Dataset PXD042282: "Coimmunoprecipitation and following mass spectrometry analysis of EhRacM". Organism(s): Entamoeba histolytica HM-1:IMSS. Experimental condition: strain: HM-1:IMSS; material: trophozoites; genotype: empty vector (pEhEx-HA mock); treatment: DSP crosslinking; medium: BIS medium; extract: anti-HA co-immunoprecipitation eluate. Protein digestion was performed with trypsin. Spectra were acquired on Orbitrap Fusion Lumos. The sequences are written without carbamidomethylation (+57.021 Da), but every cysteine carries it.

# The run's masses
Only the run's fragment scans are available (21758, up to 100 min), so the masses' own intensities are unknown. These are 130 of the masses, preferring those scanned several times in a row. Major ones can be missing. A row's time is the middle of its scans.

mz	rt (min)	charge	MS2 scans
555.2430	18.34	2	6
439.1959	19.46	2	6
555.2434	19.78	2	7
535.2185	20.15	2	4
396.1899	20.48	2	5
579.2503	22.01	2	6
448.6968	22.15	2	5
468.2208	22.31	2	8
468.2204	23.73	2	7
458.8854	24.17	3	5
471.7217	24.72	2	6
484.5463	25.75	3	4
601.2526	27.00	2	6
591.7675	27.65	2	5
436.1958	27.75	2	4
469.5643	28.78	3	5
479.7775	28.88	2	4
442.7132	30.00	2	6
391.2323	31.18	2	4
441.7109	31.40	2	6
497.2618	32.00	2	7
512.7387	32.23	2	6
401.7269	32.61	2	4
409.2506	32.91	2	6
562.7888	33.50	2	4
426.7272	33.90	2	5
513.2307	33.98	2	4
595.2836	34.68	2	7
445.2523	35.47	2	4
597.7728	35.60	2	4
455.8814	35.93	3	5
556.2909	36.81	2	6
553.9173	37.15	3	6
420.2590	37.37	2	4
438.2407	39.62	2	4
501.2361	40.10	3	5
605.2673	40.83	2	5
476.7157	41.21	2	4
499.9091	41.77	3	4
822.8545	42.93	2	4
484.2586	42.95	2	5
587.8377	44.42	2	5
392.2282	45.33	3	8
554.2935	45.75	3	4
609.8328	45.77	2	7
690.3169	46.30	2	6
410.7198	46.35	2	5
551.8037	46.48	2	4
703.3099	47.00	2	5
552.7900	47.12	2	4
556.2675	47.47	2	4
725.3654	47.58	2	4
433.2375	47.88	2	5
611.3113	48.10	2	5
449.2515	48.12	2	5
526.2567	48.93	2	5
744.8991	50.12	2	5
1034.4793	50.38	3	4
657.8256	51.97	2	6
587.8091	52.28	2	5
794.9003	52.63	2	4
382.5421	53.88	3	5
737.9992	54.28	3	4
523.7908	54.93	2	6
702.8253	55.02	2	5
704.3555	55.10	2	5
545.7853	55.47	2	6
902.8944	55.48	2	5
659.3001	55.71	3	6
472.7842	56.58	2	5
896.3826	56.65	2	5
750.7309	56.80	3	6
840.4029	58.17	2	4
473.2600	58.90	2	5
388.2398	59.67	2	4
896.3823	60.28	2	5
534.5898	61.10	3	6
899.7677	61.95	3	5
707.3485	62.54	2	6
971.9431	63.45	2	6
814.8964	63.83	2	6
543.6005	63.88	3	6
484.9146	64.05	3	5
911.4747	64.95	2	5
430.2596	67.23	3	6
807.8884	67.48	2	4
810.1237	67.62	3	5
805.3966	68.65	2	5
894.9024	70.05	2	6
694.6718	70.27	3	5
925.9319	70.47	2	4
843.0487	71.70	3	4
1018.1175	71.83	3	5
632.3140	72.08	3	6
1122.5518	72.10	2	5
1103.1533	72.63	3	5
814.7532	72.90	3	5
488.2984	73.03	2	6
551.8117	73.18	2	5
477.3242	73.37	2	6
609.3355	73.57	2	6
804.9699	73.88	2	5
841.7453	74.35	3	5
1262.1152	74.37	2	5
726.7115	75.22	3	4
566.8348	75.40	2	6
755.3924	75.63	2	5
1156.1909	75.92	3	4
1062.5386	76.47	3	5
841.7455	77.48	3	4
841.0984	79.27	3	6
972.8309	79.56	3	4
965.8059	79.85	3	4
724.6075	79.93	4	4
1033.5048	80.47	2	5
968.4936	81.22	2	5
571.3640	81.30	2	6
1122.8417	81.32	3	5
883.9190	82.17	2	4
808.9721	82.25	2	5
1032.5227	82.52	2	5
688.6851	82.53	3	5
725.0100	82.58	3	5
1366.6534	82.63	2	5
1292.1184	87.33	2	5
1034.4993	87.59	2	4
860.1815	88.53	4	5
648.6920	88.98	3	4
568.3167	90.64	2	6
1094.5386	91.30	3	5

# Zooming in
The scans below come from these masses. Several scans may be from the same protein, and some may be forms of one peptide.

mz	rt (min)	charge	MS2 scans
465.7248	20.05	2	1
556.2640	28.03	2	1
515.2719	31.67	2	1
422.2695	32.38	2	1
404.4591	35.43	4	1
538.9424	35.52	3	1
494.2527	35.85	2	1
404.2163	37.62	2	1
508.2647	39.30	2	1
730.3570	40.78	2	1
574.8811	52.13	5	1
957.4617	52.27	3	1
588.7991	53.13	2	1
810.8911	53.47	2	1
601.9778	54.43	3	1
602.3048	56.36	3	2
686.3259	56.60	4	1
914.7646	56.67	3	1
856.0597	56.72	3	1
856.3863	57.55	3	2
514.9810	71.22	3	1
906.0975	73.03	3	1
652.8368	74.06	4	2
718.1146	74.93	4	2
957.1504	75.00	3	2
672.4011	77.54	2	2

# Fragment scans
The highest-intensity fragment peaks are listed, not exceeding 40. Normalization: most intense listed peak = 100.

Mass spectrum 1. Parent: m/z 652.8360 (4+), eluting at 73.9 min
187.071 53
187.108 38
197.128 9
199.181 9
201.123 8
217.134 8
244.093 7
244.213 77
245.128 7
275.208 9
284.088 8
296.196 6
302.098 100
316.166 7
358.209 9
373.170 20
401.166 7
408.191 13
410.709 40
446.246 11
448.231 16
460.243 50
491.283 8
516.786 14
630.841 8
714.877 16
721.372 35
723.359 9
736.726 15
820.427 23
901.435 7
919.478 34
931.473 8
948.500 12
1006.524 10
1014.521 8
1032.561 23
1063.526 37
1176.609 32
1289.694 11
Rank 1: GEDVPVGGHPFQVIIDQVTESEKK 99%
From: Filamin 2, putative (EHI_104630, C4LZ72)
Fragment matches:
187.071 53 b(2)
187.108 38 none
197.128 9 int(VP)
199.181 9 none
201.123 8 int(VT)
217.134 8 int(PF-CO)
244.093 7 int(DQ)
244.213 77 none
245.128 7 int(PF)
275.208 9 y(2)
284.088 8 b(3)-H2O
296.196 6 int(VPV)
302.098 100 b(3)
316.166 7 none
358.209 9 none
373.170 20 a(4)
401.166 7 b(4)
408.191 13 none
410.709 40 none
446.246 11 none
448.231 16 int(PVGGH)
460.243 50 none
491.283 8 y(4)
516.786 14 none
630.841 8 none
714.877 16 none
721.372 35 y(6)
723.359 9 none
736.726 15 y(20)³⁺
820.427 23 none
901.435 7 none
919.478 34 none
931.473 8 y(8)-NH3
948.500 12 y(8)
1006.524 10 y(18)²⁺
1014.521 8 none
1032.561 23 none
1063.526 37 y(9)
1176.609 32 y(10)
1289.694 11 y(11)

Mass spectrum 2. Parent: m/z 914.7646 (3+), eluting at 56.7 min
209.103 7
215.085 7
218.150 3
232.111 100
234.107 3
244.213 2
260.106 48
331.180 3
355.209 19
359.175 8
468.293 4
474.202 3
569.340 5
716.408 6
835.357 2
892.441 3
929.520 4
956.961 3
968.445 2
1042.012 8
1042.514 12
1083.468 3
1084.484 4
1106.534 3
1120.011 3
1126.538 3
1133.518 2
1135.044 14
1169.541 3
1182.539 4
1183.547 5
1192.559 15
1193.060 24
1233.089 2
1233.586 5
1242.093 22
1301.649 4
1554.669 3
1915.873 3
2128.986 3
Rank 1: CVVDGEGIERPNDQEDNVFTIHAK 99%
From: Filamin 2, putative (EHI_104630, C4LZ72)
Fragment matches:
209.103 7 int(HA)
215.085 7 none
218.150 3 y(2)
232.111 100 a(2)
234.107 3 none
244.213 2 none
260.106 48 b(2)
331.180 3 a(3)
355.209 19 y(3)
359.175 8 b(3)
468.293 4 y(4)
474.202 3 b(4)
569.340 5 y(5)
716.408 6 y(6)
835.357 2 none
892.441 3 y(15)²⁺
929.520 4 y(8)
956.961 3 y(16)²⁺
968.445 2 none
1042.012 8 y(18)²⁺
1042.514 12 y(18)²⁺ isotope
1083.468 3 none
1084.484 4 none
1106.534 3 y(19)²⁺
1120.011 3 none
1126.538 3 y(20)-NH3²⁺
1133.518 2 none
1135.044 14 y(20)²⁺
1169.541 3 none
1182.539 4 none
1183.547 5 y(21)-H2O²⁺
1192.559 15 y(21)²⁺
1193.060 24 y(21)²⁺ isotope
1233.089 2 y(22)-H2O²⁺
1233.586 5 y(22)-NH3²⁺
1242.093 22 y(22)²⁺
1301.649 4 y(11)
1554.669 3 none
1915.873 3 none
2128.986 3 none

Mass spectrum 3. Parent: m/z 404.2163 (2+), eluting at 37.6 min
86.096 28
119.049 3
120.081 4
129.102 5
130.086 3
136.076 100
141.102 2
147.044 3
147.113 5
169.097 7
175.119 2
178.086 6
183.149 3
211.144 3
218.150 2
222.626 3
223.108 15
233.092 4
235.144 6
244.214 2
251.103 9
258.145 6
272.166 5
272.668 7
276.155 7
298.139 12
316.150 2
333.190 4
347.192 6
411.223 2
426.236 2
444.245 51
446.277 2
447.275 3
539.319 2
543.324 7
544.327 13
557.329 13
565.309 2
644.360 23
Rank 1: YSLPAEK 99%
From: Filamin 2, putative (EHI_104630, C4LZ72)
Fragment matches:
86.096 28 immonium L/I
119.049 3 none
120.081 4 none
129.102 5 y(1)-H2O
130.086 3 y(1)-NH3
136.076 100 immonium Y
141.102 2 int(PA-CO)
147.044 3 none
147.113 5 y(1)
169.097 7 int(PA)
175.119 2 none
178.086 6 none
183.149 3 int(LP-CO)
211.144 3 int(LP)
218.150 2 none
222.626 3 y(4)²⁺
223.108 15 a(2)
233.092 4 b(2)-H2O
235.144 6 none
244.214 2 none
251.103 9 b(2)
258.145 6 y(2)-H2O
272.166 5 none
272.668 7 none
276.155 7 y(2)
298.139 12 int(PAE)
316.150 2 none
333.190 4 none
347.192 6 y(3)
411.223 2 int(LPAE)
426.236 2 y(4)-H2O
444.245 51 y(4)
446.277 2 none
447.275 3 none
539.319 2 y(5)-H2O
543.324 7 none
544.327 13 none
557.329 13 y(5)
565.309 2 none
644.360 23 y(6)

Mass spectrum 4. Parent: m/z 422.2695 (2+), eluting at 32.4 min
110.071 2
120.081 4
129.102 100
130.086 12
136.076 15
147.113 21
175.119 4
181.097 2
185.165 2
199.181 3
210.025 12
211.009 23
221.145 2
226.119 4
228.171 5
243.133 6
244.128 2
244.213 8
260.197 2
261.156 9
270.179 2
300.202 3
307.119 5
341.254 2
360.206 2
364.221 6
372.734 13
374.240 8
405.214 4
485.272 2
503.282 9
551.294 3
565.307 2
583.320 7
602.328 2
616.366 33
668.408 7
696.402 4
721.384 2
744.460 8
Rank 1: VKIELNK 95%
From: Filamin 2, putative (EHI_104630, C4LZ72)
Fragment matches:
110.071 2 none
120.081 4 none
129.102 100 y(1)-H2O
130.086 12 y(1)-NH3
136.076 15 none
147.113 21 y(1)
175.119 4 none
181.097 2 none
185.165 2 none
199.181 3 none
210.025 12 none
211.009 23 none
221.145 2 none
226.119 4 none
228.171 5 b(2)
243.133 6 none
244.128 2 y(2)-NH3
244.213 8 none
260.197 2 none
261.156 9 y(2)
270.179 2 none
300.202 3 none
307.119 5 none
341.254 2 b(3)
360.206 2 none
364.221 6 y(6)-NH3²⁺
372.734 13 y(6)²⁺
374.240 8 y(3)
405.214 4 none
485.272 2 y(4)-H2O
503.282 9 y(4)
551.294 3 none
565.307 2 none
583.320 7 none
602.328 2 none
616.366 33 y(5)
668.408 7 none
696.402 4 none
721.384 2 none
744.460 8 y(6)

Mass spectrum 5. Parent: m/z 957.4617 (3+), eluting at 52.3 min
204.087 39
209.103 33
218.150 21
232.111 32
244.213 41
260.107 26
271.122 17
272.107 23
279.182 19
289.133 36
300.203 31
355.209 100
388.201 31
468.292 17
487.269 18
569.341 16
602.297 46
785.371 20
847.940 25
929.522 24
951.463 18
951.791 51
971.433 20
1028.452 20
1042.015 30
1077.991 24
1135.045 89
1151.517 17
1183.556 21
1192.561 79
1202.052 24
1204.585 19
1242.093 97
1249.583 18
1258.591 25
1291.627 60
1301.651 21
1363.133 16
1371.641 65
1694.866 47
Against scan 2, this peptide measures about 128.09 Da heavier. The peaks in common include that scan's y(4), y(5), y(8), y(11), y(18)²⁺, y(20)²⁺, y(21)²⁺ and y(22)²⁺. Moved by the same mass: scan 2's b(2) to 388.201 (b(3) here), b(3) to 487.269 (b(4) here), b(4) to 602.297 (b(5) here).
Rank 1: KCVVDGEGIERPNDQEDNVFTIHAK 99%
From: Filamin 2, putative (EHI_104630, C4LZ72)
Fragment matches:
204.087 39 none
209.103 33 int(HA)
218.150 21 y(2)
232.111 32 int(CV-CO)
244.213 41 none
260.107 26 int(CV)
271.122 17 b(2)-H2O
272.107 23 b(2)-NH3
279.182 19 none
289.133 36 b(2)
300.203 31 none
355.209 100 y(3)
388.201 31 b(3)
468.292 17 y(4)
487.269 18 b(4)
569.341 16 y(5)
602.297 46 b(5)
785.371 20 b(14)²⁺
847.940 25 none
929.522 24 y(8)
951.463 18 precursor-H2O³⁺
951.791 51 precursor-NH3³⁺
971.433 20 b(17)²⁺
1028.452 20 b(18)²⁺
1042.015 30 y(18)²⁺
1077.991 24 b(19)²⁺
1135.045 89 y(20)²⁺
1151.517 17 b(20)²⁺
1183.556 21 y(21)-H2O²⁺
1192.561 79 y(21)²⁺
1202.052 24 b(21)²⁺
1204.585 19 none
1242.093 97 y(22)²⁺
1249.583 18 b(22)-H2O²⁺
1258.591 25 b(22)²⁺
1291.627 60 y(23)²⁺
1301.651 21 y(11)
1363.133 16 y(24)-NH3²⁺
1371.641 65 y(24)²⁺
1694.866 47 none

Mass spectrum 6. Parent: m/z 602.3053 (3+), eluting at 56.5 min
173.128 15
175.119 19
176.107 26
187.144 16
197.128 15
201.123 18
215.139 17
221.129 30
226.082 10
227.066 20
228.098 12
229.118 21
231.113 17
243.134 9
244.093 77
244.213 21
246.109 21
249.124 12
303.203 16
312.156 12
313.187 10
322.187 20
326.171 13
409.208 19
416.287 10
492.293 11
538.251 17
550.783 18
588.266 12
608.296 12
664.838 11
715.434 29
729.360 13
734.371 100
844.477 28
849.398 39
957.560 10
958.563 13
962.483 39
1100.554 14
Rank 1: FTVELDGPN[+0.9840]GKLEEQK 70%
From: Filamin 2, putative (EHI_104630, C4LZ72), if the peptide is right
Fragment matches:
173.128 15 none
175.119 19 none
176.107 26 none
187.144 16 none
197.128 15 none
201.123 18 none
215.139 17 none
221.129 30 a(2)
226.082 10 none
227.066 20 none
228.098 12 none
229.118 21 none
231.113 17 b(2)-H2O
243.134 9 none
244.093 77 none
244.213 21 none
246.109 21 none
249.124 12 b(2)
303.203 16 none
312.156 12 none
313.187 10 none
322.187 20 none
326.171 13 none
409.208 19 none
416.287 10 none
492.293 11 none
538.251 17 none
550.783 18 y(10)²⁺
588.266 12 none
608.296 12 y(11)²⁺
664.838 11 y(12)²⁺
715.434 29 none
729.360 13 y(13)²⁺
734.371 100 none
844.477 28 none
849.398 39 none
957.560 10 none
958.563 13 none
962.483 39 none
1100.554 14 y(10)

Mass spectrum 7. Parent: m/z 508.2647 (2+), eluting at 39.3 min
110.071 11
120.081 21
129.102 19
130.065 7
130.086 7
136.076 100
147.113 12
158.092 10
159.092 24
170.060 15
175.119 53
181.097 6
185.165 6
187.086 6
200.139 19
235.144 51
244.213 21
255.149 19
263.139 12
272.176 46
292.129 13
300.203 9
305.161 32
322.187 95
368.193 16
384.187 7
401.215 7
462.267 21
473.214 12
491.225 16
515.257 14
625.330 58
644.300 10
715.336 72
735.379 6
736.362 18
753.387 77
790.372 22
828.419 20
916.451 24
Rank 1: VYQYSSIR 99%
From: Uncharacterized protein (EHI_130880, C4LXF6)
Fragment matches:
110.071 11 none
120.081 21 none
129.102 19 none
130.065 7 none
130.086 7 none
136.076 100 immonium Y
147.113 12 none
158.092 10 y(1)-NH3
159.092 24 none
170.060 15 none
175.119 53 y(1)
181.097 6 none
185.165 6 none
187.086 6 none
200.139 19 none
235.144 51 a(2)
244.213 21 none
255.149 19 none
263.139 12 b(2)
272.176 46 none
292.129 13 int(YQ)
300.203 9 none
305.161 32 none
322.187 95 none
368.193 16 y(6)-H2O²⁺
384.187 7 none
401.215 7 none
462.267 21 y(4)
473.214 12 none
491.225 16 none
515.257 14 none
625.330 58 y(5)
644.300 10 none
715.336 72 none
735.379 6 y(6)-H2O
736.362 18 y(6)-NH3
753.387 77 y(6)
790.372 22 none
828.419 20 none
916.451 24 y(7)
Likely also present: WIAENPER (2+, m/z 507.75): y(3) 401.215, y(4) 515.257, y(5) 644.300, y(6) 715.336, y(7) 828.419

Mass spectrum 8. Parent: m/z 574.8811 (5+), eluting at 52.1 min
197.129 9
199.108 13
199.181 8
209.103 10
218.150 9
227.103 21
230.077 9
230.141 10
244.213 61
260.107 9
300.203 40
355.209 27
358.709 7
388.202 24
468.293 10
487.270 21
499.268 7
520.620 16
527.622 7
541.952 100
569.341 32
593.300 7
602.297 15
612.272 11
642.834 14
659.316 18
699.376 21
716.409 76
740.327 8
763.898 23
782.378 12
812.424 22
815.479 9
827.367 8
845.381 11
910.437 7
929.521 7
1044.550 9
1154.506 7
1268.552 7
The same neutral mass as scan 5, at another charge and at about the same time. Recurring here: scan 5's b(3), b(4), b(5), y(2), y(3), y(4), y(5) and y(8).
Rank 1: KCVVDGEGIERPNDQEDNVFTIHAK 99%
From: Filamin 2, putative (EHI_104630, C4LZ72)
Fragment matches:
197.129 9 none
199.108 13 none
199.181 8 none
209.103 10 int(HA)
218.150 9 y(2)
227.103 21 none
230.077 9 int(ND)
230.141 10 none
244.213 61 none
260.107 9 int(CV)
300.203 40 none
355.209 27 y(3)
358.709 7 y(6)²⁺
388.202 24 b(3)
468.293 10 y(4)
487.270 21 b(4)
499.268 7 int(FTIH)
520.620 16 none
527.622 7 none
541.952 100 none
569.341 32 y(5)
593.300 7 none
602.297 15 b(5)
612.272 11 none
642.834 14 none
659.316 18 b(6)
699.376 21 y(6)-NH3
716.409 76 y(6)
740.327 8 none
763.898 23 none
782.378 12 none
812.424 22 none
815.479 9 y(7)
827.367 8 b(8)-H2O
845.381 11 b(8)
910.437 7 none
929.521 7 y(8)
1044.550 9 y(9)
1154.506 7 none
1268.552 7 none

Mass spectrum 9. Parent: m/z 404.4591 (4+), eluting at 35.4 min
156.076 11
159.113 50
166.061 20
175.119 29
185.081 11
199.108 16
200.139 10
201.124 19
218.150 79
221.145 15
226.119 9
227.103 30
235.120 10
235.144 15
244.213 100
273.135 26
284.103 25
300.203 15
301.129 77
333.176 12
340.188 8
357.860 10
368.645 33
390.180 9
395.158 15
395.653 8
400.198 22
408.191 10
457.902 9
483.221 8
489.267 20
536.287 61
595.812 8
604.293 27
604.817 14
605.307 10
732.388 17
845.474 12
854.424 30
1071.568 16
Rank 1: GSVYHPEIKDGVDAK 99%
From: Filamin 2, putative (EHI_104630, C4LZ72)
Fragment matches:
156.076 11 none
159.113 50 none
166.061 20 none
175.119 29 none
185.081 11 none
199.108 16 none
200.139 10 y(2)-H2O
201.124 19 y(2)-NH3
218.150 79 y(2)
221.145 15 none
226.119 9 b(3)-H2O
227.103 30 none
235.120 10 none
235.144 15 none
244.213 100 none
273.135 26 none
284.103 25 none
300.203 15 none
301.129 77 none
333.176 12 y(3)
340.188 8 int(PEI)
357.860 10 y(10)³⁺
368.645 33 none
390.180 9 none
395.158 15 none
395.653 8 none
400.198 22 precursor-NH3⁴⁺
408.191 10 none
457.902 9 y(12)³⁺
483.221 8 none
489.267 20 y(5)
536.287 61 y(10)²⁺
595.812 8 y(11)-H2O²⁺
604.293 27 y(6)
604.817 14 y(11)²⁺
605.307 10 none
732.388 17 y(7)
845.474 12 y(8)
854.424 30 none
1071.568 16 y(10)

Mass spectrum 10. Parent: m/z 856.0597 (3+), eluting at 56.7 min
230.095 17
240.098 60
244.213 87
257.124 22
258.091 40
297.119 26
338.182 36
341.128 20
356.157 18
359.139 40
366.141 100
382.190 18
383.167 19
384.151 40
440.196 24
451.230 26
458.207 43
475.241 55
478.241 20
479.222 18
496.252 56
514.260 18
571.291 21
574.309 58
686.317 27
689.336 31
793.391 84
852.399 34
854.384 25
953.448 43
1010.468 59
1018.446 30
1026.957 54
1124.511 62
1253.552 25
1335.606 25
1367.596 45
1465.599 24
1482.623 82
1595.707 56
Rank 1: QQGSIPCTVIDNENGTYDVHYR 99%
From: Filamin 2, putative (EHI_104630, C4LZ72)
Fragment matches:
230.095 17 int(PC-CO)
240.098 60 b(2)-NH3
244.213 87 none
257.124 22 b(2)
258.091 40 int(PC)
297.119 26 b(3)-NH3
338.182 36 y(2)
341.128 20 int(PCT-H2O)
356.157 18 none
359.139 40 int(PCT)
366.141 100 none
382.190 18 none
383.167 19 b(4)-H2O
384.151 40 b(4)-NH3
440.196 24 none
451.230 26 none
458.207 43 int(SIPC)
475.241 55 y(3)
478.241 20 none
479.222 18 none
496.252 56 b(5)-H2O
514.260 18 b(5)
571.291 21 int(PCTVI)
574.309 58 y(4)
686.317 27 int(PCTVID)
689.336 31 y(5)
793.391 84 none
852.399 34 y(6)
854.384 25 b(8)-H2O
953.448 43 y(7)
1010.468 59 y(8)
1018.446 30 y(17)-NH3²⁺
1026.957 54 y(17)²⁺
1124.511 62 y(9)
1253.552 25 y(10)
1335.606 25 none
1367.596 45 y(11)
1465.599 24 y(12)-NH3
1482.623 82 y(12)
1595.707 56 y(13)

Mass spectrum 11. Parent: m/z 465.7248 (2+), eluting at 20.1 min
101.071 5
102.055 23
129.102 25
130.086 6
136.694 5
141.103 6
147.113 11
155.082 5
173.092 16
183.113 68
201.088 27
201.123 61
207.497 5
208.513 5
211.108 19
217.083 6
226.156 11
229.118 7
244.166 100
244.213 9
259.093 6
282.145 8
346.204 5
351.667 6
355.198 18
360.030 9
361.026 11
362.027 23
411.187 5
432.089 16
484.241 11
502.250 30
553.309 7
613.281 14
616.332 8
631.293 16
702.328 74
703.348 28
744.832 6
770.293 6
Rank 1: EVAEEEPK 99%
From: Filamin 2, putative (EHI_104630, C4LZ72)
Fragment matches:
101.071 5 none
102.055 23 a(1)
129.102 25 y(1)-H2O
130.086 6 y(1)-NH3
136.694 5 none
141.103 6 none
147.113 11 y(1)
155.082 5 none
173.092 16 int(AE-CO)
183.113 68 none
201.088 27 int(AE)
201.123 61 a(2)
207.497 5 none
208.513 5 none
211.108 19 b(2)-H2O
217.083 6 none
226.156 11 y(2)-H2O
229.118 7 b(2)
244.166 100 y(2)
244.213 9 none
259.093 6 int(EE)
282.145 8 b(3)-H2O
346.204 5 none
351.667 6 y(6)²⁺
355.198 18 y(3)-H2O
360.030 9 none
361.026 11 none
362.027 23 none
411.187 5 b(4)-H2O
432.089 16 none
484.241 11 y(4)-H2O
502.250 30 y(4)
553.309 7 none
613.281 14 y(5)-H2O
616.332 8 none
631.293 16 y(5)
702.328 74 y(6)
703.348 28 none
744.832 6 none
770.293 6 none

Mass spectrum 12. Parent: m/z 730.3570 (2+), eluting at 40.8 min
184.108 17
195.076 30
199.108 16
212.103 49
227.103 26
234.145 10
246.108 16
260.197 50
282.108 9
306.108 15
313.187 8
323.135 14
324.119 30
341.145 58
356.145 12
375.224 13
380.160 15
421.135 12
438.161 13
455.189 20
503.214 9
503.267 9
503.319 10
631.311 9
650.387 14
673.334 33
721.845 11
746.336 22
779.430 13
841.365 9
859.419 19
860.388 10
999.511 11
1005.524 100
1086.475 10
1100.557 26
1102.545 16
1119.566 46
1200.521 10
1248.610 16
Rank 1: NPENPEEFKDIK 99%
From: Filamin 2, putative (EHI_104630, C4LZ72)
Fragment matches:
184.108 17 a(2)
195.076 30 b(2)-NH3
199.108 16 int(PE-CO)
212.103 49 b(2)
227.103 26 int(PE)
234.145 10 none
246.108 16 none
260.197 50 y(2)
282.108 9 none
306.108 15 none
313.187 8 none
323.135 14 b(3)-H2O
324.119 30 b(3)-NH3
341.145 58 b(3)
356.145 12 int(PEE)
375.224 13 y(3)
380.160 15 none
421.135 12 none
438.161 13 b(4)-NH3
455.189 20 b(4)
503.214 9 int(PEEF)
503.267 9 y(8)²⁺
503.319 10 y(4)
631.311 9 int(PEEFK)
650.387 14 y(5)
673.334 33 y(11)²⁺
721.845 11 precursor-NH3²⁺
746.336 22 int(PEEFKD)
779.430 13 y(6)
841.365 9 none
859.419 19 none
860.388 10 none
999.511 11 none
1005.524 100 y(8)
1086.475 10 none
1100.557 26 none
1102.545 16 y(9)-NH3
1119.566 46 y(9)
1200.521 10 b(10)
1248.610 16 y(10)
Likely also present: SGTITDSDTAHIIK (2+, m/z 729.87): b(3) 246.108, y(9) 999.511, b(11) 1086.475, y(10) 1100.557

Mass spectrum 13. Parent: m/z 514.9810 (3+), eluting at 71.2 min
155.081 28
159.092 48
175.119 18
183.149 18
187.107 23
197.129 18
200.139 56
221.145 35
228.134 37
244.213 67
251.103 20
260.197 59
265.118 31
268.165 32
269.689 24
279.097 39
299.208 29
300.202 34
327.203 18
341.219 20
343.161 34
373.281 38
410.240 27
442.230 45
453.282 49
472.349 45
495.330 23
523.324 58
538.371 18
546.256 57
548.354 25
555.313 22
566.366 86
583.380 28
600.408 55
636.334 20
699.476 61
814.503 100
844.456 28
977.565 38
Rank 1: AKVPGIYDVQVLLK 99%
From: Filamin 2, putative (EHI_104630, C4LZ72)
Fragment matches:
155.081 28 int(PG)
159.092 48 none
175.119 18 none
183.149 18 none
187.107 23 none
197.129 18 int(VP)
200.139 56 b(2)
221.145 35 none
228.134 37 int(VQ)
244.213 67 none
251.103 20 int(YD-CO)
260.197 59 y(2)
265.118 31 none
268.165 32 int(PGI)
269.689 24 none
279.097 39 int(YD)
299.208 29 b(3)
300.202 34 none
327.203 18 int(VQV)
341.219 20 int(QVL)
343.161 34 int(DVQ)
373.281 38 y(3)
410.240 27 none
442.230 45 int(DVQV)
453.282 49 b(5)
472.349 45 y(4)
495.330 23 none
523.324 58 none
538.371 18 a(6)
546.256 57 int(PGIYD)
548.354 25 b(6)-H2O
555.313 22 none
566.366 86 b(6)
583.380 28 y(5)-NH3
600.408 55 y(5)
636.334 20 none
699.476 61 y(6)
814.503 100 y(7)
844.456 28 b(8)
977.565 38 y(8)

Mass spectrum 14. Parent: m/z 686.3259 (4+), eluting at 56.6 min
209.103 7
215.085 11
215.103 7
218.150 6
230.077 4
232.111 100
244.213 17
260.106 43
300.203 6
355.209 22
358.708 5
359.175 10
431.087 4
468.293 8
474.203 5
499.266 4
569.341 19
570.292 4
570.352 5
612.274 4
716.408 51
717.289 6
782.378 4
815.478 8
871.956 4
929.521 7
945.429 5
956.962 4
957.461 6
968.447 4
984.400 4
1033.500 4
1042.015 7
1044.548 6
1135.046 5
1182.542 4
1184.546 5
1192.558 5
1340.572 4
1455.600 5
Same neutral mass as scan 2, in a different charge state and at about the same time. Shared peaks include scan 2's y(4), y(5), y(6), y(8), y(16)²⁺, y(18)²⁺, y(20)²⁺ and y(21)²⁺.
Rank 1: CVVDGEGIERPNDQEDNVFTIHAK 99%
From: Filamin 2, putative (EHI_104630, C4LZ72)
Fragment matches:
209.103 7 int(HA)
215.085 11 none
215.103 7 int(VD)
218.150 6 y(2)
230.077 4 int(ND)
232.111 100 a(2)
244.213 17 none
260.106 43 b(2)
300.203 6 none
355.209 22 y(3)
358.708 5 y(6)²⁺
359.175 10 b(3)
431.087 4 none
468.293 8 y(4)
474.203 5 b(4)
499.266 4 int(FTIH)
569.341 19 y(5)
570.292 4 none
570.352 5 none
612.274 4 none
716.408 51 y(6)
717.289 6 b(7)
782.378 4 none
815.478 8 y(7)
871.956 4 none
929.521 7 y(8)
945.429 5 none
956.962 4 y(16)²⁺
957.461 6 y(16)²⁺ isotope
968.447 4 none
984.400 4 none
1033.500 4 y(18)-NH3²⁺
1042.015 7 y(18)²⁺
1044.548 6 y(9)
1135.046 5 y(20)²⁺
1182.542 4 none
1184.546 5 none
1192.558 5 y(21)²⁺
1340.572 4 none
1455.600 5 none

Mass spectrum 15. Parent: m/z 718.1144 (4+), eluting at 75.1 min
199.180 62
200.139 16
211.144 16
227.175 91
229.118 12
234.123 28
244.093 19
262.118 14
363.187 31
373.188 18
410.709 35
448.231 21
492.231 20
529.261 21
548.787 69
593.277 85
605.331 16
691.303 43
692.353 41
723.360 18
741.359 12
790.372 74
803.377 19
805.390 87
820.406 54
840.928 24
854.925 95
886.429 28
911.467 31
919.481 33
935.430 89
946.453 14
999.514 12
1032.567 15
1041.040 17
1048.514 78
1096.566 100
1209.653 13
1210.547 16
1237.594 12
Rank 1: NFKGEDVPVGGHPFQVIIDQVTESEK 99%
From: Filamin 2, putative (EHI_104630, C4LZ72)
Fragment matches:
199.180 62 int(II-CO)
200.139 16 none
211.144 16 none
227.175 91 int(II)
229.118 12 int(ID)
234.123 28 a(2)
244.093 19 int(DQ)
262.118 14 b(2)
363.187 31 y(3)
373.188 18 b(3)-NH3
410.709 35 y(7)²⁺
448.231 21 int(PVGGH)
492.231 20 y(4)
529.261 21 none
548.787 69 none
593.277 85 y(5)
605.331 16 none
691.303 43 b(6)
692.353 41 none
723.360 18 none
741.359 12 b(14)²⁺
790.372 74 b(7)
803.377 19 y(7)-NH3
805.390 87 b(15)²⁺
820.406 54 y(7)
840.928 24 none
854.925 95 b(16)²⁺
886.429 28 none
911.467 31 b(17)²⁺
919.481 33 none
935.430 89 y(8)
946.453 14 none
999.514 12 none
1032.567 15 none
1041.040 17 none
1048.514 78 y(9)
1096.566 100 none
1209.653 13 none
1210.547 16 none
1237.594 12 b(12)

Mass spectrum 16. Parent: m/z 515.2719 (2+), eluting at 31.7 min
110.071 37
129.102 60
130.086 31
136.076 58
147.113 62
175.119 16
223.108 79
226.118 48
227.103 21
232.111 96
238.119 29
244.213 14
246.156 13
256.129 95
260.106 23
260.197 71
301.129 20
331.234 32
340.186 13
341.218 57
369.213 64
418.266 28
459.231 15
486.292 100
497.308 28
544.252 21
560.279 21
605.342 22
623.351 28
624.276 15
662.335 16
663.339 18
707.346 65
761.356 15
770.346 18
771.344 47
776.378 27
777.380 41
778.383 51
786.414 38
Relative to scan 9, the neutral mass is about 585.28 Da lighter. Shifted by that mass: that scan's y(7) to 147.113 (y(1) here), y(8) to 260.197 (y(2) here), y(10) to 486.292 (y(4) here).
Rank 1: GSVYHPEIK 99%
From: Filamin 2, putative (EHI_104630, C4LZ72)
Fragment matches:
110.071 37 immonium H
129.102 60 y(1)-H2O
130.086 31 y(1)-NH3
136.076 58 immonium Y
147.113 62 y(1)
175.119 16 none
223.108 79 none
226.118 48 b(3)-H2O
227.103 21 none
232.111 96 none
238.119 29 none
244.213 14 none
246.156 13 none
256.129 95 none
260.106 23 none
260.197 71 y(2)
301.129 20 none
331.234 32 none
340.186 13 int(PEI)
341.218 57 none
369.213 64 none
418.266 28 none
459.231 15 none
486.292 100 y(4)
497.308 28 none
544.252 21 b(5)
560.279 21 none
605.342 22 y(5)-H2O
623.351 28 y(5)
624.276 15 none
662.335 16 none
663.339 18 none
707.346 65 none
761.356 15 none
770.346 18 b(7)
771.344 47 none
776.378 27 none
777.380 41 none
778.383 51 none
786.414 38 y(6)

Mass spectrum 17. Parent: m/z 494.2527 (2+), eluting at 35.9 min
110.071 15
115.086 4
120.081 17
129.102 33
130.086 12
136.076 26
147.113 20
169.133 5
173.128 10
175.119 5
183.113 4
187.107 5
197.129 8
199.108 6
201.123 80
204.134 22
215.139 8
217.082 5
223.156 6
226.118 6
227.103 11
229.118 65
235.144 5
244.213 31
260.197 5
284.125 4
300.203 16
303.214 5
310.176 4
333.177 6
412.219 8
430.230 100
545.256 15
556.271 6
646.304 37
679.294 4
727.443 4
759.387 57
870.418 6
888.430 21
Rank 1: VEITDPEGK 99%
From: Filamin 2, putative (EHI_104630, C4LZ72)
Fragment matches:
110.071 15 none
115.086 4 none
120.081 17 none
129.102 33 y(1)-H2O
130.086 12 y(1)-NH3
136.076 26 none
147.113 20 y(1)
169.133 5 none
173.128 10 none
175.119 5 none
183.113 4 none
187.107 5 y(2)-NH3
197.129 8 int(IT-H2O)
199.108 6 int(PE-CO)
201.123 80 a(2)
204.134 22 y(2)
215.139 8 int(IT)
217.082 5 int(TD)
223.156 6 none
226.118 6 none
227.103 11 int(PE)
229.118 65 b(2)
235.144 5 none
244.213 31 none
260.197 5 none
284.125 4 int(PEG)
300.203 16 none
303.214 5 none
310.176 4 none
333.177 6 y(3)
412.219 8 y(4)-H2O
430.230 100 y(4)
545.256 15 y(5)
556.271 6 none
646.304 37 y(6)
679.294 4 none
727.443 4 none
759.387 57 y(7)
870.418 6 y(8)-H2O
888.430 21 y(8)

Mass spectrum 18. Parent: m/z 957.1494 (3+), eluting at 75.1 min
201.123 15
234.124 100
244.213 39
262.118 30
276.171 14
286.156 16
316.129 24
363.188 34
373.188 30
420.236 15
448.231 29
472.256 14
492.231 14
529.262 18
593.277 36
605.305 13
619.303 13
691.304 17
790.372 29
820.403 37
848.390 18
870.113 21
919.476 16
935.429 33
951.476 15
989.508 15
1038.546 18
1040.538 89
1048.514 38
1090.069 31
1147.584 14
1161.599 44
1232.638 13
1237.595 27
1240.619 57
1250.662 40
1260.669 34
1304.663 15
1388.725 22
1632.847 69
Same neutral mass as scan 15, at another charge and at about the same time. Shared peaks include scan 15's b(7), b(12), y(3), y(4), y(5), y(7), y(8) and y(9).
Rank 1: NFKGEDVPVGGHPFQVIIDQVTESEK 99%
From: Filamin 2, putative (EHI_104630, C4LZ72)
Fragment matches:
201.123 15 int(VT)
234.124 100 a(2)
244.213 39 none
262.118 30 b(2)
276.171 14 int(FK)
286.156 16 none
316.129 24 none
363.188 34 y(3)
373.188 30 b(3)-NH3
420.236 15 none
448.231 29 int(PVGGH)
472.256 14 int(PFQV)
492.231 14 y(4)
529.262 18 none
593.277 36 y(5)
605.305 13 none
619.303 13 b(12)²⁺
691.304 17 b(6)
790.372 29 b(7)
820.403 37 y(7)
848.390 18 none
870.113 21 y(24)³⁺
919.476 16 none
935.429 33 y(8)
951.476 15 precursor-NH3³⁺
989.508 15 none
1038.546 18 none
1040.538 89 y(19)²⁺
1048.514 38 y(9)
1090.069 31 y(20)²⁺
1147.584 14 y(21)²⁺
1161.599 44 y(10)
1232.638 13 none
1237.595 27 b(12)
1240.619 57 y(23)²⁺
1250.662 40 none
1260.669 34 y(11)
1304.663 15 y(24)²⁺
1388.725 22 y(12)
1632.847 69 y(14)

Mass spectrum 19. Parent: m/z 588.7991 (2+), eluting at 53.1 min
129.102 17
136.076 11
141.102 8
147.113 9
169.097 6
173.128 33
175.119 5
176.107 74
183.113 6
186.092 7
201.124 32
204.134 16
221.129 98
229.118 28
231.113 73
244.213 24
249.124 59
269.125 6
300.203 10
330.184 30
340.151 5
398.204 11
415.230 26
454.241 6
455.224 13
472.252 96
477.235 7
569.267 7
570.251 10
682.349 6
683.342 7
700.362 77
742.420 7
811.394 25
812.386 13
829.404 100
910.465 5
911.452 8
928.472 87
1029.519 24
Rank 1: FTVELDGPNGK 99%
From: Filamin 2, putative (EHI_104630, C4LZ72)
Fragment matches:
129.102 17 y(1)-H2O
136.076 11 none
141.102 8 none
147.113 9 y(1)
169.097 6 none
173.128 33 int(TV-CO)
175.119 5 none
176.107 74 none
183.113 6 int(TV-H2O)
186.092 7 none
201.124 32 int(TV)
204.134 16 y(2)
221.129 98 a(2)
229.118 28 int(VE)
231.113 73 b(2)-H2O
244.213 24 none
249.124 59 b(2)
269.125 6 int(GPN)
300.203 10 none
330.184 30 b(3)-H2O
340.151 5 none
398.204 11 y(4)-NH3
415.230 26 y(4)
454.241 6 none
455.224 13 y(5)-NH3
472.252 96 y(5)
477.235 7 b(4)
569.267 7 y(6)-H2O
570.251 10 y(6)-NH3
682.349 6 y(7)-H2O
683.342 7 y(7)-NH3
700.362 77 y(7)
742.420 7 none
811.394 25 y(8)-H2O
812.386 13 y(8)-NH3
829.404 100 y(8)
910.465 5 y(9)-H2O
911.452 8 y(9)-NH3
928.472 87 y(9)
1029.519 24 y(10)

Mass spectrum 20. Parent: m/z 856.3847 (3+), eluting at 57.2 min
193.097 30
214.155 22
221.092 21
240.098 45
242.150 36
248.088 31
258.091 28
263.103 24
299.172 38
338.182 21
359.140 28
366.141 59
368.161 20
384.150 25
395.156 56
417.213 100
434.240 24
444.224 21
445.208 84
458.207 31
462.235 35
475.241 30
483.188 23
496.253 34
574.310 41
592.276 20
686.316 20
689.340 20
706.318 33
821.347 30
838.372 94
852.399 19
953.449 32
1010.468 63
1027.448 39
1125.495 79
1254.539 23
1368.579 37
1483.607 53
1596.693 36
Against scan 10, the neutral mass is about 0.97 Da heavier. The peaks in common include scan 10's y(2), y(3), y(4), y(5), y(6), y(7) and y(8). Shifted by that mass: scan 10's y(9) to 1125.495, y(10) to 1254.539, y(11) to 1368.579, y(12) to 1483.607, y(13) to 1596.693.
Rank 1: QQGSIPCTVIDNEN[+0.9840]GTYDVHYR 99%
From: Filamin 2, putative (EHI_104630, C4LZ72)
Fragment matches:
193.097 30 none
214.155 22 none
221.092 21 none
240.098 45 b(2)-NH3
242.150 36 none
248.088 31 none
258.091 28 int(PC)
263.103 24 none
299.172 38 none
338.182 21 y(2)
359.140 28 int(PCT)
366.141 59 none
368.161 20 none
384.150 25 b(4)-NH3
395.156 56 none
417.213 100 none
434.240 24 none
444.224 21 none
445.208 84 none
458.207 31 int(SIPC)
462.235 35 none
475.241 30 y(3)
483.188 23 none
496.253 34 b(5)-H2O
574.310 41 y(4)
592.276 20 none
686.316 20 int(PCTVID)
689.340 20 y(5)
706.318 33 none
821.347 30 none
838.372 94 none
852.399 19 y(6)
953.449 32 y(7)
1010.468 63 y(8)
1027.448 39 y(17)²⁺
1125.495 79 y(9)
1254.539 23 y(10)
1368.579 37 y(11)
1483.607 53 y(12)
1596.693 36 y(13)

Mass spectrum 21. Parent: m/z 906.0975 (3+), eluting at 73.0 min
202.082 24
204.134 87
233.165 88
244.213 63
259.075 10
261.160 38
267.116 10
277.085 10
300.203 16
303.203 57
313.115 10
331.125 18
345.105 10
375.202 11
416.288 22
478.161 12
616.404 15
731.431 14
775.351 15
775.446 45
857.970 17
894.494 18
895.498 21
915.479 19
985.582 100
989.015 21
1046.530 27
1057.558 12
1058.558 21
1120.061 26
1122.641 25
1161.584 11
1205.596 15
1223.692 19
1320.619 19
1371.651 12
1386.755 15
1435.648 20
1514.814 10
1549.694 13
Rank 1: NSEM[+15.9949]FDFDTVQYTHPIPVYLQR 99%
From: Uncharacterized protein (EHI_130880, C4LXF6)
Fragment matches:
202.082 24 b(2)
204.134 87 none
233.165 88 none
244.213 63 none
259.075 10 none
261.160 38 none
267.116 10 none
277.085 10 none
300.203 16 none
303.203 57 none
313.115 10 b(3)-H2O
331.125 18 b(3)
345.105 10 none
375.202 11 none
416.288 22 none
478.161 12 b(4)
616.404 15 none
731.431 14 none
775.351 15 none
775.446 45 y(6)
857.970 17 y(14)²⁺
894.494 18 none
895.498 21 none
915.479 19 y(15)²⁺
985.582 100 y(8)
989.015 21 y(16)²⁺
1046.530 27 y(17)²⁺
1057.558 12 none
1058.558 21 none
1120.061 26 y(18)²⁺
1122.641 25 y(9)
1161.584 11 none
1205.596 15 none
1223.692 19 y(10)
1320.619 19 none
1371.651 12 none
1386.755 15 y(11)
1435.648 20 none
1514.814 10 y(12)
1549.694 13 none

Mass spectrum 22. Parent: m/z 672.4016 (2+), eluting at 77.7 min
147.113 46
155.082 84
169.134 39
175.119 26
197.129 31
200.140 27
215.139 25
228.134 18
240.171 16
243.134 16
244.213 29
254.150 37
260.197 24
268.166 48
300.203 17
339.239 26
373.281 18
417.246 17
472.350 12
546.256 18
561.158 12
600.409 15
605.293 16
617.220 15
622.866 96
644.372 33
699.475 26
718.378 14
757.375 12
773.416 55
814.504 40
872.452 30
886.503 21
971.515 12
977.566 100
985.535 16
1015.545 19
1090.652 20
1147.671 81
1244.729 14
Against scan 13, the neutral mass is about 199.13 Da lighter. Shared peaks include scan 13's y(2), y(3), y(4), y(5), y(6), y(7) and y(8). Shifted by that mass: scan 13's b(5) to 254.150 (b(3) here).
Rank 1: VPGIYDVQVLLK 99%
From: Filamin 2, putative (EHI_104630, C4LZ72)
Fragment matches:
147.113 46 y(1)
155.082 84 int(PG)
169.134 39 a(2)
175.119 26 none
197.129 31 b(2)
200.140 27 int(VQ-CO)
215.139 25 none
228.134 18 int(VQ)
240.171 16 none
243.134 16 none
244.213 29 none
254.150 37 b(3)
260.197 24 y(2)
268.166 48 int(PGI)
300.203 17 none
339.239 26 none
373.281 18 y(3)
417.246 17 none
472.350 12 y(4)
546.256 18 int(PGIYD)
561.158 12 none
600.409 15 y(5)
605.293 16 none
617.220 15 none
622.866 96 y(11)²⁺
644.372 33 none
699.475 26 y(6)
718.378 14 none
757.375 12 none
773.416 55 none
814.504 40 y(7)
872.452 30 b(8)
886.503 21 none
971.515 12 b(9)
977.566 100 y(8)
985.535 16 none
1015.545 19 none
1090.652 20 y(9)
1147.671 81 y(10)
1244.729 14 y(11)

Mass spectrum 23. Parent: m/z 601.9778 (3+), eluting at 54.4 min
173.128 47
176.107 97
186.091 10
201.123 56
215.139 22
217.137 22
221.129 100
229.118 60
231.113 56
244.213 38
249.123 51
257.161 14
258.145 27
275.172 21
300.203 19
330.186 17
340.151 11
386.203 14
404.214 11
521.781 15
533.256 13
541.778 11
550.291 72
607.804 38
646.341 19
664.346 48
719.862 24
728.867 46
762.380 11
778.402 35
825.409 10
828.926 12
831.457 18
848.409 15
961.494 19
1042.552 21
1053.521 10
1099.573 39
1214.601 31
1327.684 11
Relative to scan 19, the neutral mass is about 627.33 Da heavier. The peaks in common include scan 19's b(2). Moved by the same mass: scan 19's y(2) to 831.457 (y(7) here), y(4) to 1042.552 (y(9) here), y(5) to 1099.573 (y(10) here), y(7) to 1327.684 (y(12) here).
Rank 1: FTVELDGPNGKLEEQK 99%
From: Filamin 2, putative (EHI_104630, C4LZ72)
Fragment matches:
173.128 47 int(TV-CO)
176.107 97 none
186.091 10 none
201.123 56 int(TV)
215.139 22 none
217.137 22 none
221.129 100 a(2)
229.118 60 int(VE)
231.113 56 b(2)-H2O
244.213 38 none
249.123 51 b(2)
257.161 14 y(2)-H2O
258.145 27 y(2)-NH3
275.172 21 y(2)
300.203 19 none
330.186 17 none
340.151 11 none
386.203 14 y(3)-H2O
404.214 11 y(3)
521.781 15 y(9)²⁺
533.256 13 y(4)
541.778 11 y(10)-NH3²⁺
550.291 72 y(10)²⁺
607.804 38 y(11)²⁺
646.341 19 y(5)
664.346 48 y(12)²⁺
719.862 24 y(13)-H2O²⁺
728.867 46 y(13)²⁺
762.380 11 none
778.402 35 y(14)²⁺
825.409 10 none
828.926 12 y(15)²⁺
831.457 18 y(7)
848.409 15 none
961.494 19 none
1042.552 21 y(9)
1053.521 10 none
1099.573 39 y(10)
1214.601 31 y(11)
1327.684 11 y(12)

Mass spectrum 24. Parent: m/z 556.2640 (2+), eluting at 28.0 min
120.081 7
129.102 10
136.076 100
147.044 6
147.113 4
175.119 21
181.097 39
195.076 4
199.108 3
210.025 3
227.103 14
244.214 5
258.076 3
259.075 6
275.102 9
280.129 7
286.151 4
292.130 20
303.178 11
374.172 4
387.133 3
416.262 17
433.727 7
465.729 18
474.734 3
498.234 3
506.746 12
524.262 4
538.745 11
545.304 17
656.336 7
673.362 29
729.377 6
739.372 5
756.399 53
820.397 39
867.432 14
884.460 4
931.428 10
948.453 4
Rank 1: YQM[+15.9949]QELQR 99%
From: Uncharacterized protein (EHI_130880, C4LXF6)
Fragment matches:
120.081 7 none
129.102 10 none
136.076 100 immonium Y
147.044 6 none
147.113 4 none
175.119 21 y(1)
181.097 39 none
195.076 4 none
199.108 3 none
210.025 3 none
227.103 14 none
244.214 5 none
258.076 3 none
259.075 6 none
275.102 9 b(2)-NH3
280.129 7 none
286.151 4 y(2)-NH3
292.130 20 b(2)
303.178 11 y(2)
374.172 4 none
387.133 3 none
416.262 17 y(3)
433.727 7 none
465.729 18 y(7)-H2O²⁺
474.734 3 y(7)²⁺
498.234 3 none
506.746 12 none
524.262 4 precursor-CH4SO²⁺
538.745 11 none
545.304 17 y(4)
656.336 7 y(5)-NH3
673.362 29 y(5)
729.377 6 none
739.372 5 none
756.399 53 y(6)-CH4SO
820.397 39 y(6)
867.432 14 none
884.460 4 y(7)-CH4SO
931.428 10 y(7)-NH3
948.453 4 y(7)

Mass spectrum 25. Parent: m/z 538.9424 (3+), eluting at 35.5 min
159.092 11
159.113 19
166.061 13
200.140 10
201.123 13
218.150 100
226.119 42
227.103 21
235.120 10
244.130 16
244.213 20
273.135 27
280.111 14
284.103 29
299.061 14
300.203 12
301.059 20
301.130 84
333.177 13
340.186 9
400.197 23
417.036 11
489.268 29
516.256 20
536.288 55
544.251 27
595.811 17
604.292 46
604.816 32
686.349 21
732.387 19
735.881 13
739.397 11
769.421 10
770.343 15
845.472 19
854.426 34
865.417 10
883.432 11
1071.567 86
Same neutral mass as scan 9, in a different charge state and at about the same time. The peaks in common include that scan's y(3), y(5), y(6), y(7), y(8), y(10), y(10)²⁺ and y(11)²⁺.
Rank 1: GSVYHPEIKDGVDAK 99%
From: Filamin 2, putative (EHI_104630, C4LZ72)
Fragment matches:
159.092 11 none
159.113 19 none
166.061 13 none
200.140 10 y(2)-H2O
201.123 13 y(2)-NH3
218.150 100 y(2)
226.119 42 b(3)-H2O
227.103 21 int(PE)
235.120 10 int(HP)
244.130 16 b(3)
244.213 20 none
273.135 27 int(YH-CO)
280.111 14 none
284.103 29 none
299.061 14 none
300.203 12 none
301.059 20 none
301.130 84 int(YH)
333.177 13 y(3)
340.186 9 int(PEI)
400.197 23 int(VYH)
417.036 11 none
489.268 29 y(5)
516.256 20 a(5)
536.288 55 y(10)²⁺
544.251 27 b(5)
595.811 17 y(11)-H2O²⁺
604.292 46 y(6)
604.816 32 y(11)²⁺
686.349 21 y(12)²⁺
732.387 19 y(7)
735.881 13 y(13)²⁺
739.397 11 none
769.421 10 none
770.343 15 b(7)
845.472 19 y(8)
854.426 34 none
865.417 10 b(8)-H2O
883.432 11 b(8)
1071.567 86 y(10)

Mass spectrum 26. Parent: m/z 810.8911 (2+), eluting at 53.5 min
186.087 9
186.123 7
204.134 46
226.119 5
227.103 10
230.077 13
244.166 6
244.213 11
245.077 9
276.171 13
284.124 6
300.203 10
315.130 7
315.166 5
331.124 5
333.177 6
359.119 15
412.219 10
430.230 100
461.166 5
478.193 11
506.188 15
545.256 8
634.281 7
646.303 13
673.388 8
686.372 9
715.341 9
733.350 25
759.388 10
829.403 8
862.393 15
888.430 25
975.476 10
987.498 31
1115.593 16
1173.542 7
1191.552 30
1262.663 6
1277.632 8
Compared with scan 17, this peptide measures about 633.28 Da heavier. Recurring here: that scan's y(2), y(3), y(4), y(5), y(6), y(7) and y(8). Moved by the same mass: that scan's b(2) to 862.393 (b(8) here).
Rank 1: GGDEFKVEITDPEGK 99%
From: Filamin 2, putative (EHI_104630, C4LZ72)
Fragment matches:
186.087 9 none
186.123 7 y(2)-H2O
204.134 46 y(2)
226.119 5 none
227.103 10 int(PE)
230.077 13 b(3)
244.166 6 none
244.213 11 none
245.077 9 int(DE)
276.171 13 int(FK)
284.124 6 int(PEG)
300.203 10 none
315.130 7 none
315.166 5 y(3)-H2O
331.124 5 a(4)
333.177 6 y(3)
359.119 15 b(4)
412.219 10 y(4)-H2O
430.230 100 y(4)
461.166 5 none
478.193 11 a(5)
506.188 15 b(5)
545.256 8 y(5)
634.281 7 b(6)
646.303 13 y(6)
673.388 8 none
686.372 9 none
715.341 9 b(7)-H2O
733.350 25 b(7)
759.388 10 y(7)
829.403 8 none
862.393 15 b(8)
888.430 25 y(8)
975.476 10 b(9)
987.498 31 y(9)
1115.593 16 y(10)
1173.542 7 b(11)-H2O
1191.552 30 b(11)
1262.663 6 y(11)
1277.632 8 none

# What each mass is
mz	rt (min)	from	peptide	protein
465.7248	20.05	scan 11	EVAEEEPK	Filamin 2, putative (C4LZ72)
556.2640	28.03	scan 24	YQM[+15.9949]QELQR	Uncharacterized protein (C4LXF6)
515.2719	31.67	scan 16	GSVYHPEIK	Filamin 2, putative (C4LZ72)
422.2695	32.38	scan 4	VKIELNK	Filamin 2, putative (C4LZ72)
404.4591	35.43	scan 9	GSVYHPEIKDGVDAK	Filamin 2, putative (C4LZ72)
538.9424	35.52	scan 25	GSVYHPEIKDGVDAK	Filamin 2, putative (C4LZ72)
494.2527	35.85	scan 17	VEITDPEGK	Filamin 2, putative (C4LZ72)
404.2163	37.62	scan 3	YSLPAEK	Filamin 2, putative (C4LZ72)
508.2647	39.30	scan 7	VYQYSSIR	Uncharacterized protein (C4LXF6)
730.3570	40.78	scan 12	NPENPEEFKDIK	Filamin 2, putative (C4LZ72)
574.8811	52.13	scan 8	KCVVDGEGIERPNDQEDNVFTIHAK	Filamin 2, putative (C4LZ72)
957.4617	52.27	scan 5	KCVVDGEGIERPNDQEDNVFTIHAK	Filamin 2, putative (C4LZ72)
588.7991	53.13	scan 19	FTVELDGPNGK	Filamin 2, putative (C4LZ72)
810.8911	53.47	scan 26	GGDEFKVEITDPEGK	Filamin 2, putative (C4LZ72)
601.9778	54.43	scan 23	FTVELDGPNGKLEEQK	Filamin 2, putative (C4LZ72)
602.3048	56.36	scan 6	FTVELDGPN[+0.9840]GKLEEQK (uncertain)	Filamin 2, putative (C4LZ72), if the peptide is right
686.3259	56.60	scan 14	CVVDGEGIERPNDQEDNVFTIHAK	Filamin 2, putative (C4LZ72)
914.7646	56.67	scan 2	CVVDGEGIERPNDQEDNVFTIHAK	Filamin 2, putative (C4LZ72)
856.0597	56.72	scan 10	QQGSIPCTVIDNENGTYDVHYR	Filamin 2, putative (C4LZ72)
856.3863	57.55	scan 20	QQGSIPCTVIDNEN[+0.9840]GTYDVHYR	Filamin 2, putative (C4LZ72)
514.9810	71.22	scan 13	AKVPGIYDVQVLLK	Filamin 2, putative (C4LZ72)
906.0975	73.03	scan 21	NSEM[+15.9949]FDFDTVQYTHPIPVYLQR	Uncharacterized protein (C4LXF6)
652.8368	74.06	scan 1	GEDVPVGGHPFQVIIDQVTESEKK	Filamin 2, putative (C4LZ72)
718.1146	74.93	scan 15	NFKGEDVPVGGHPFQVIIDQVTESEK	Filamin 2, putative (C4LZ72)
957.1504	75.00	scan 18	NFKGEDVPVGGHPFQVIIDQVTESEK	Filamin 2, putative (C4LZ72)
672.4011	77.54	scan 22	VPGIYDVQVLLK	Filamin 2, putative (C4LZ72)

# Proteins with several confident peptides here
- Scans 1, 2, 3, 4, 5, 8, 9, 10, 11, 12, 13, 14, 15, 16, 17, 18, 19, 20, 22, 23, 25 and 26: 17 peptides of Filamin 2, putative (EHI_104630, C4LZ72). These scans cover residues 492-506, 526-618, 677-684, 715-736, 744-750, 797-812 and 827-833 of its 857 residues. Scan 6 may belong here too.
- Scans 7, 21 and 24: 3 peptides of Uncharacterized protein (EHI_130880, C4LXF6). These scans cover residues 79-86, 280-301 and 341-348 of its 503 residues.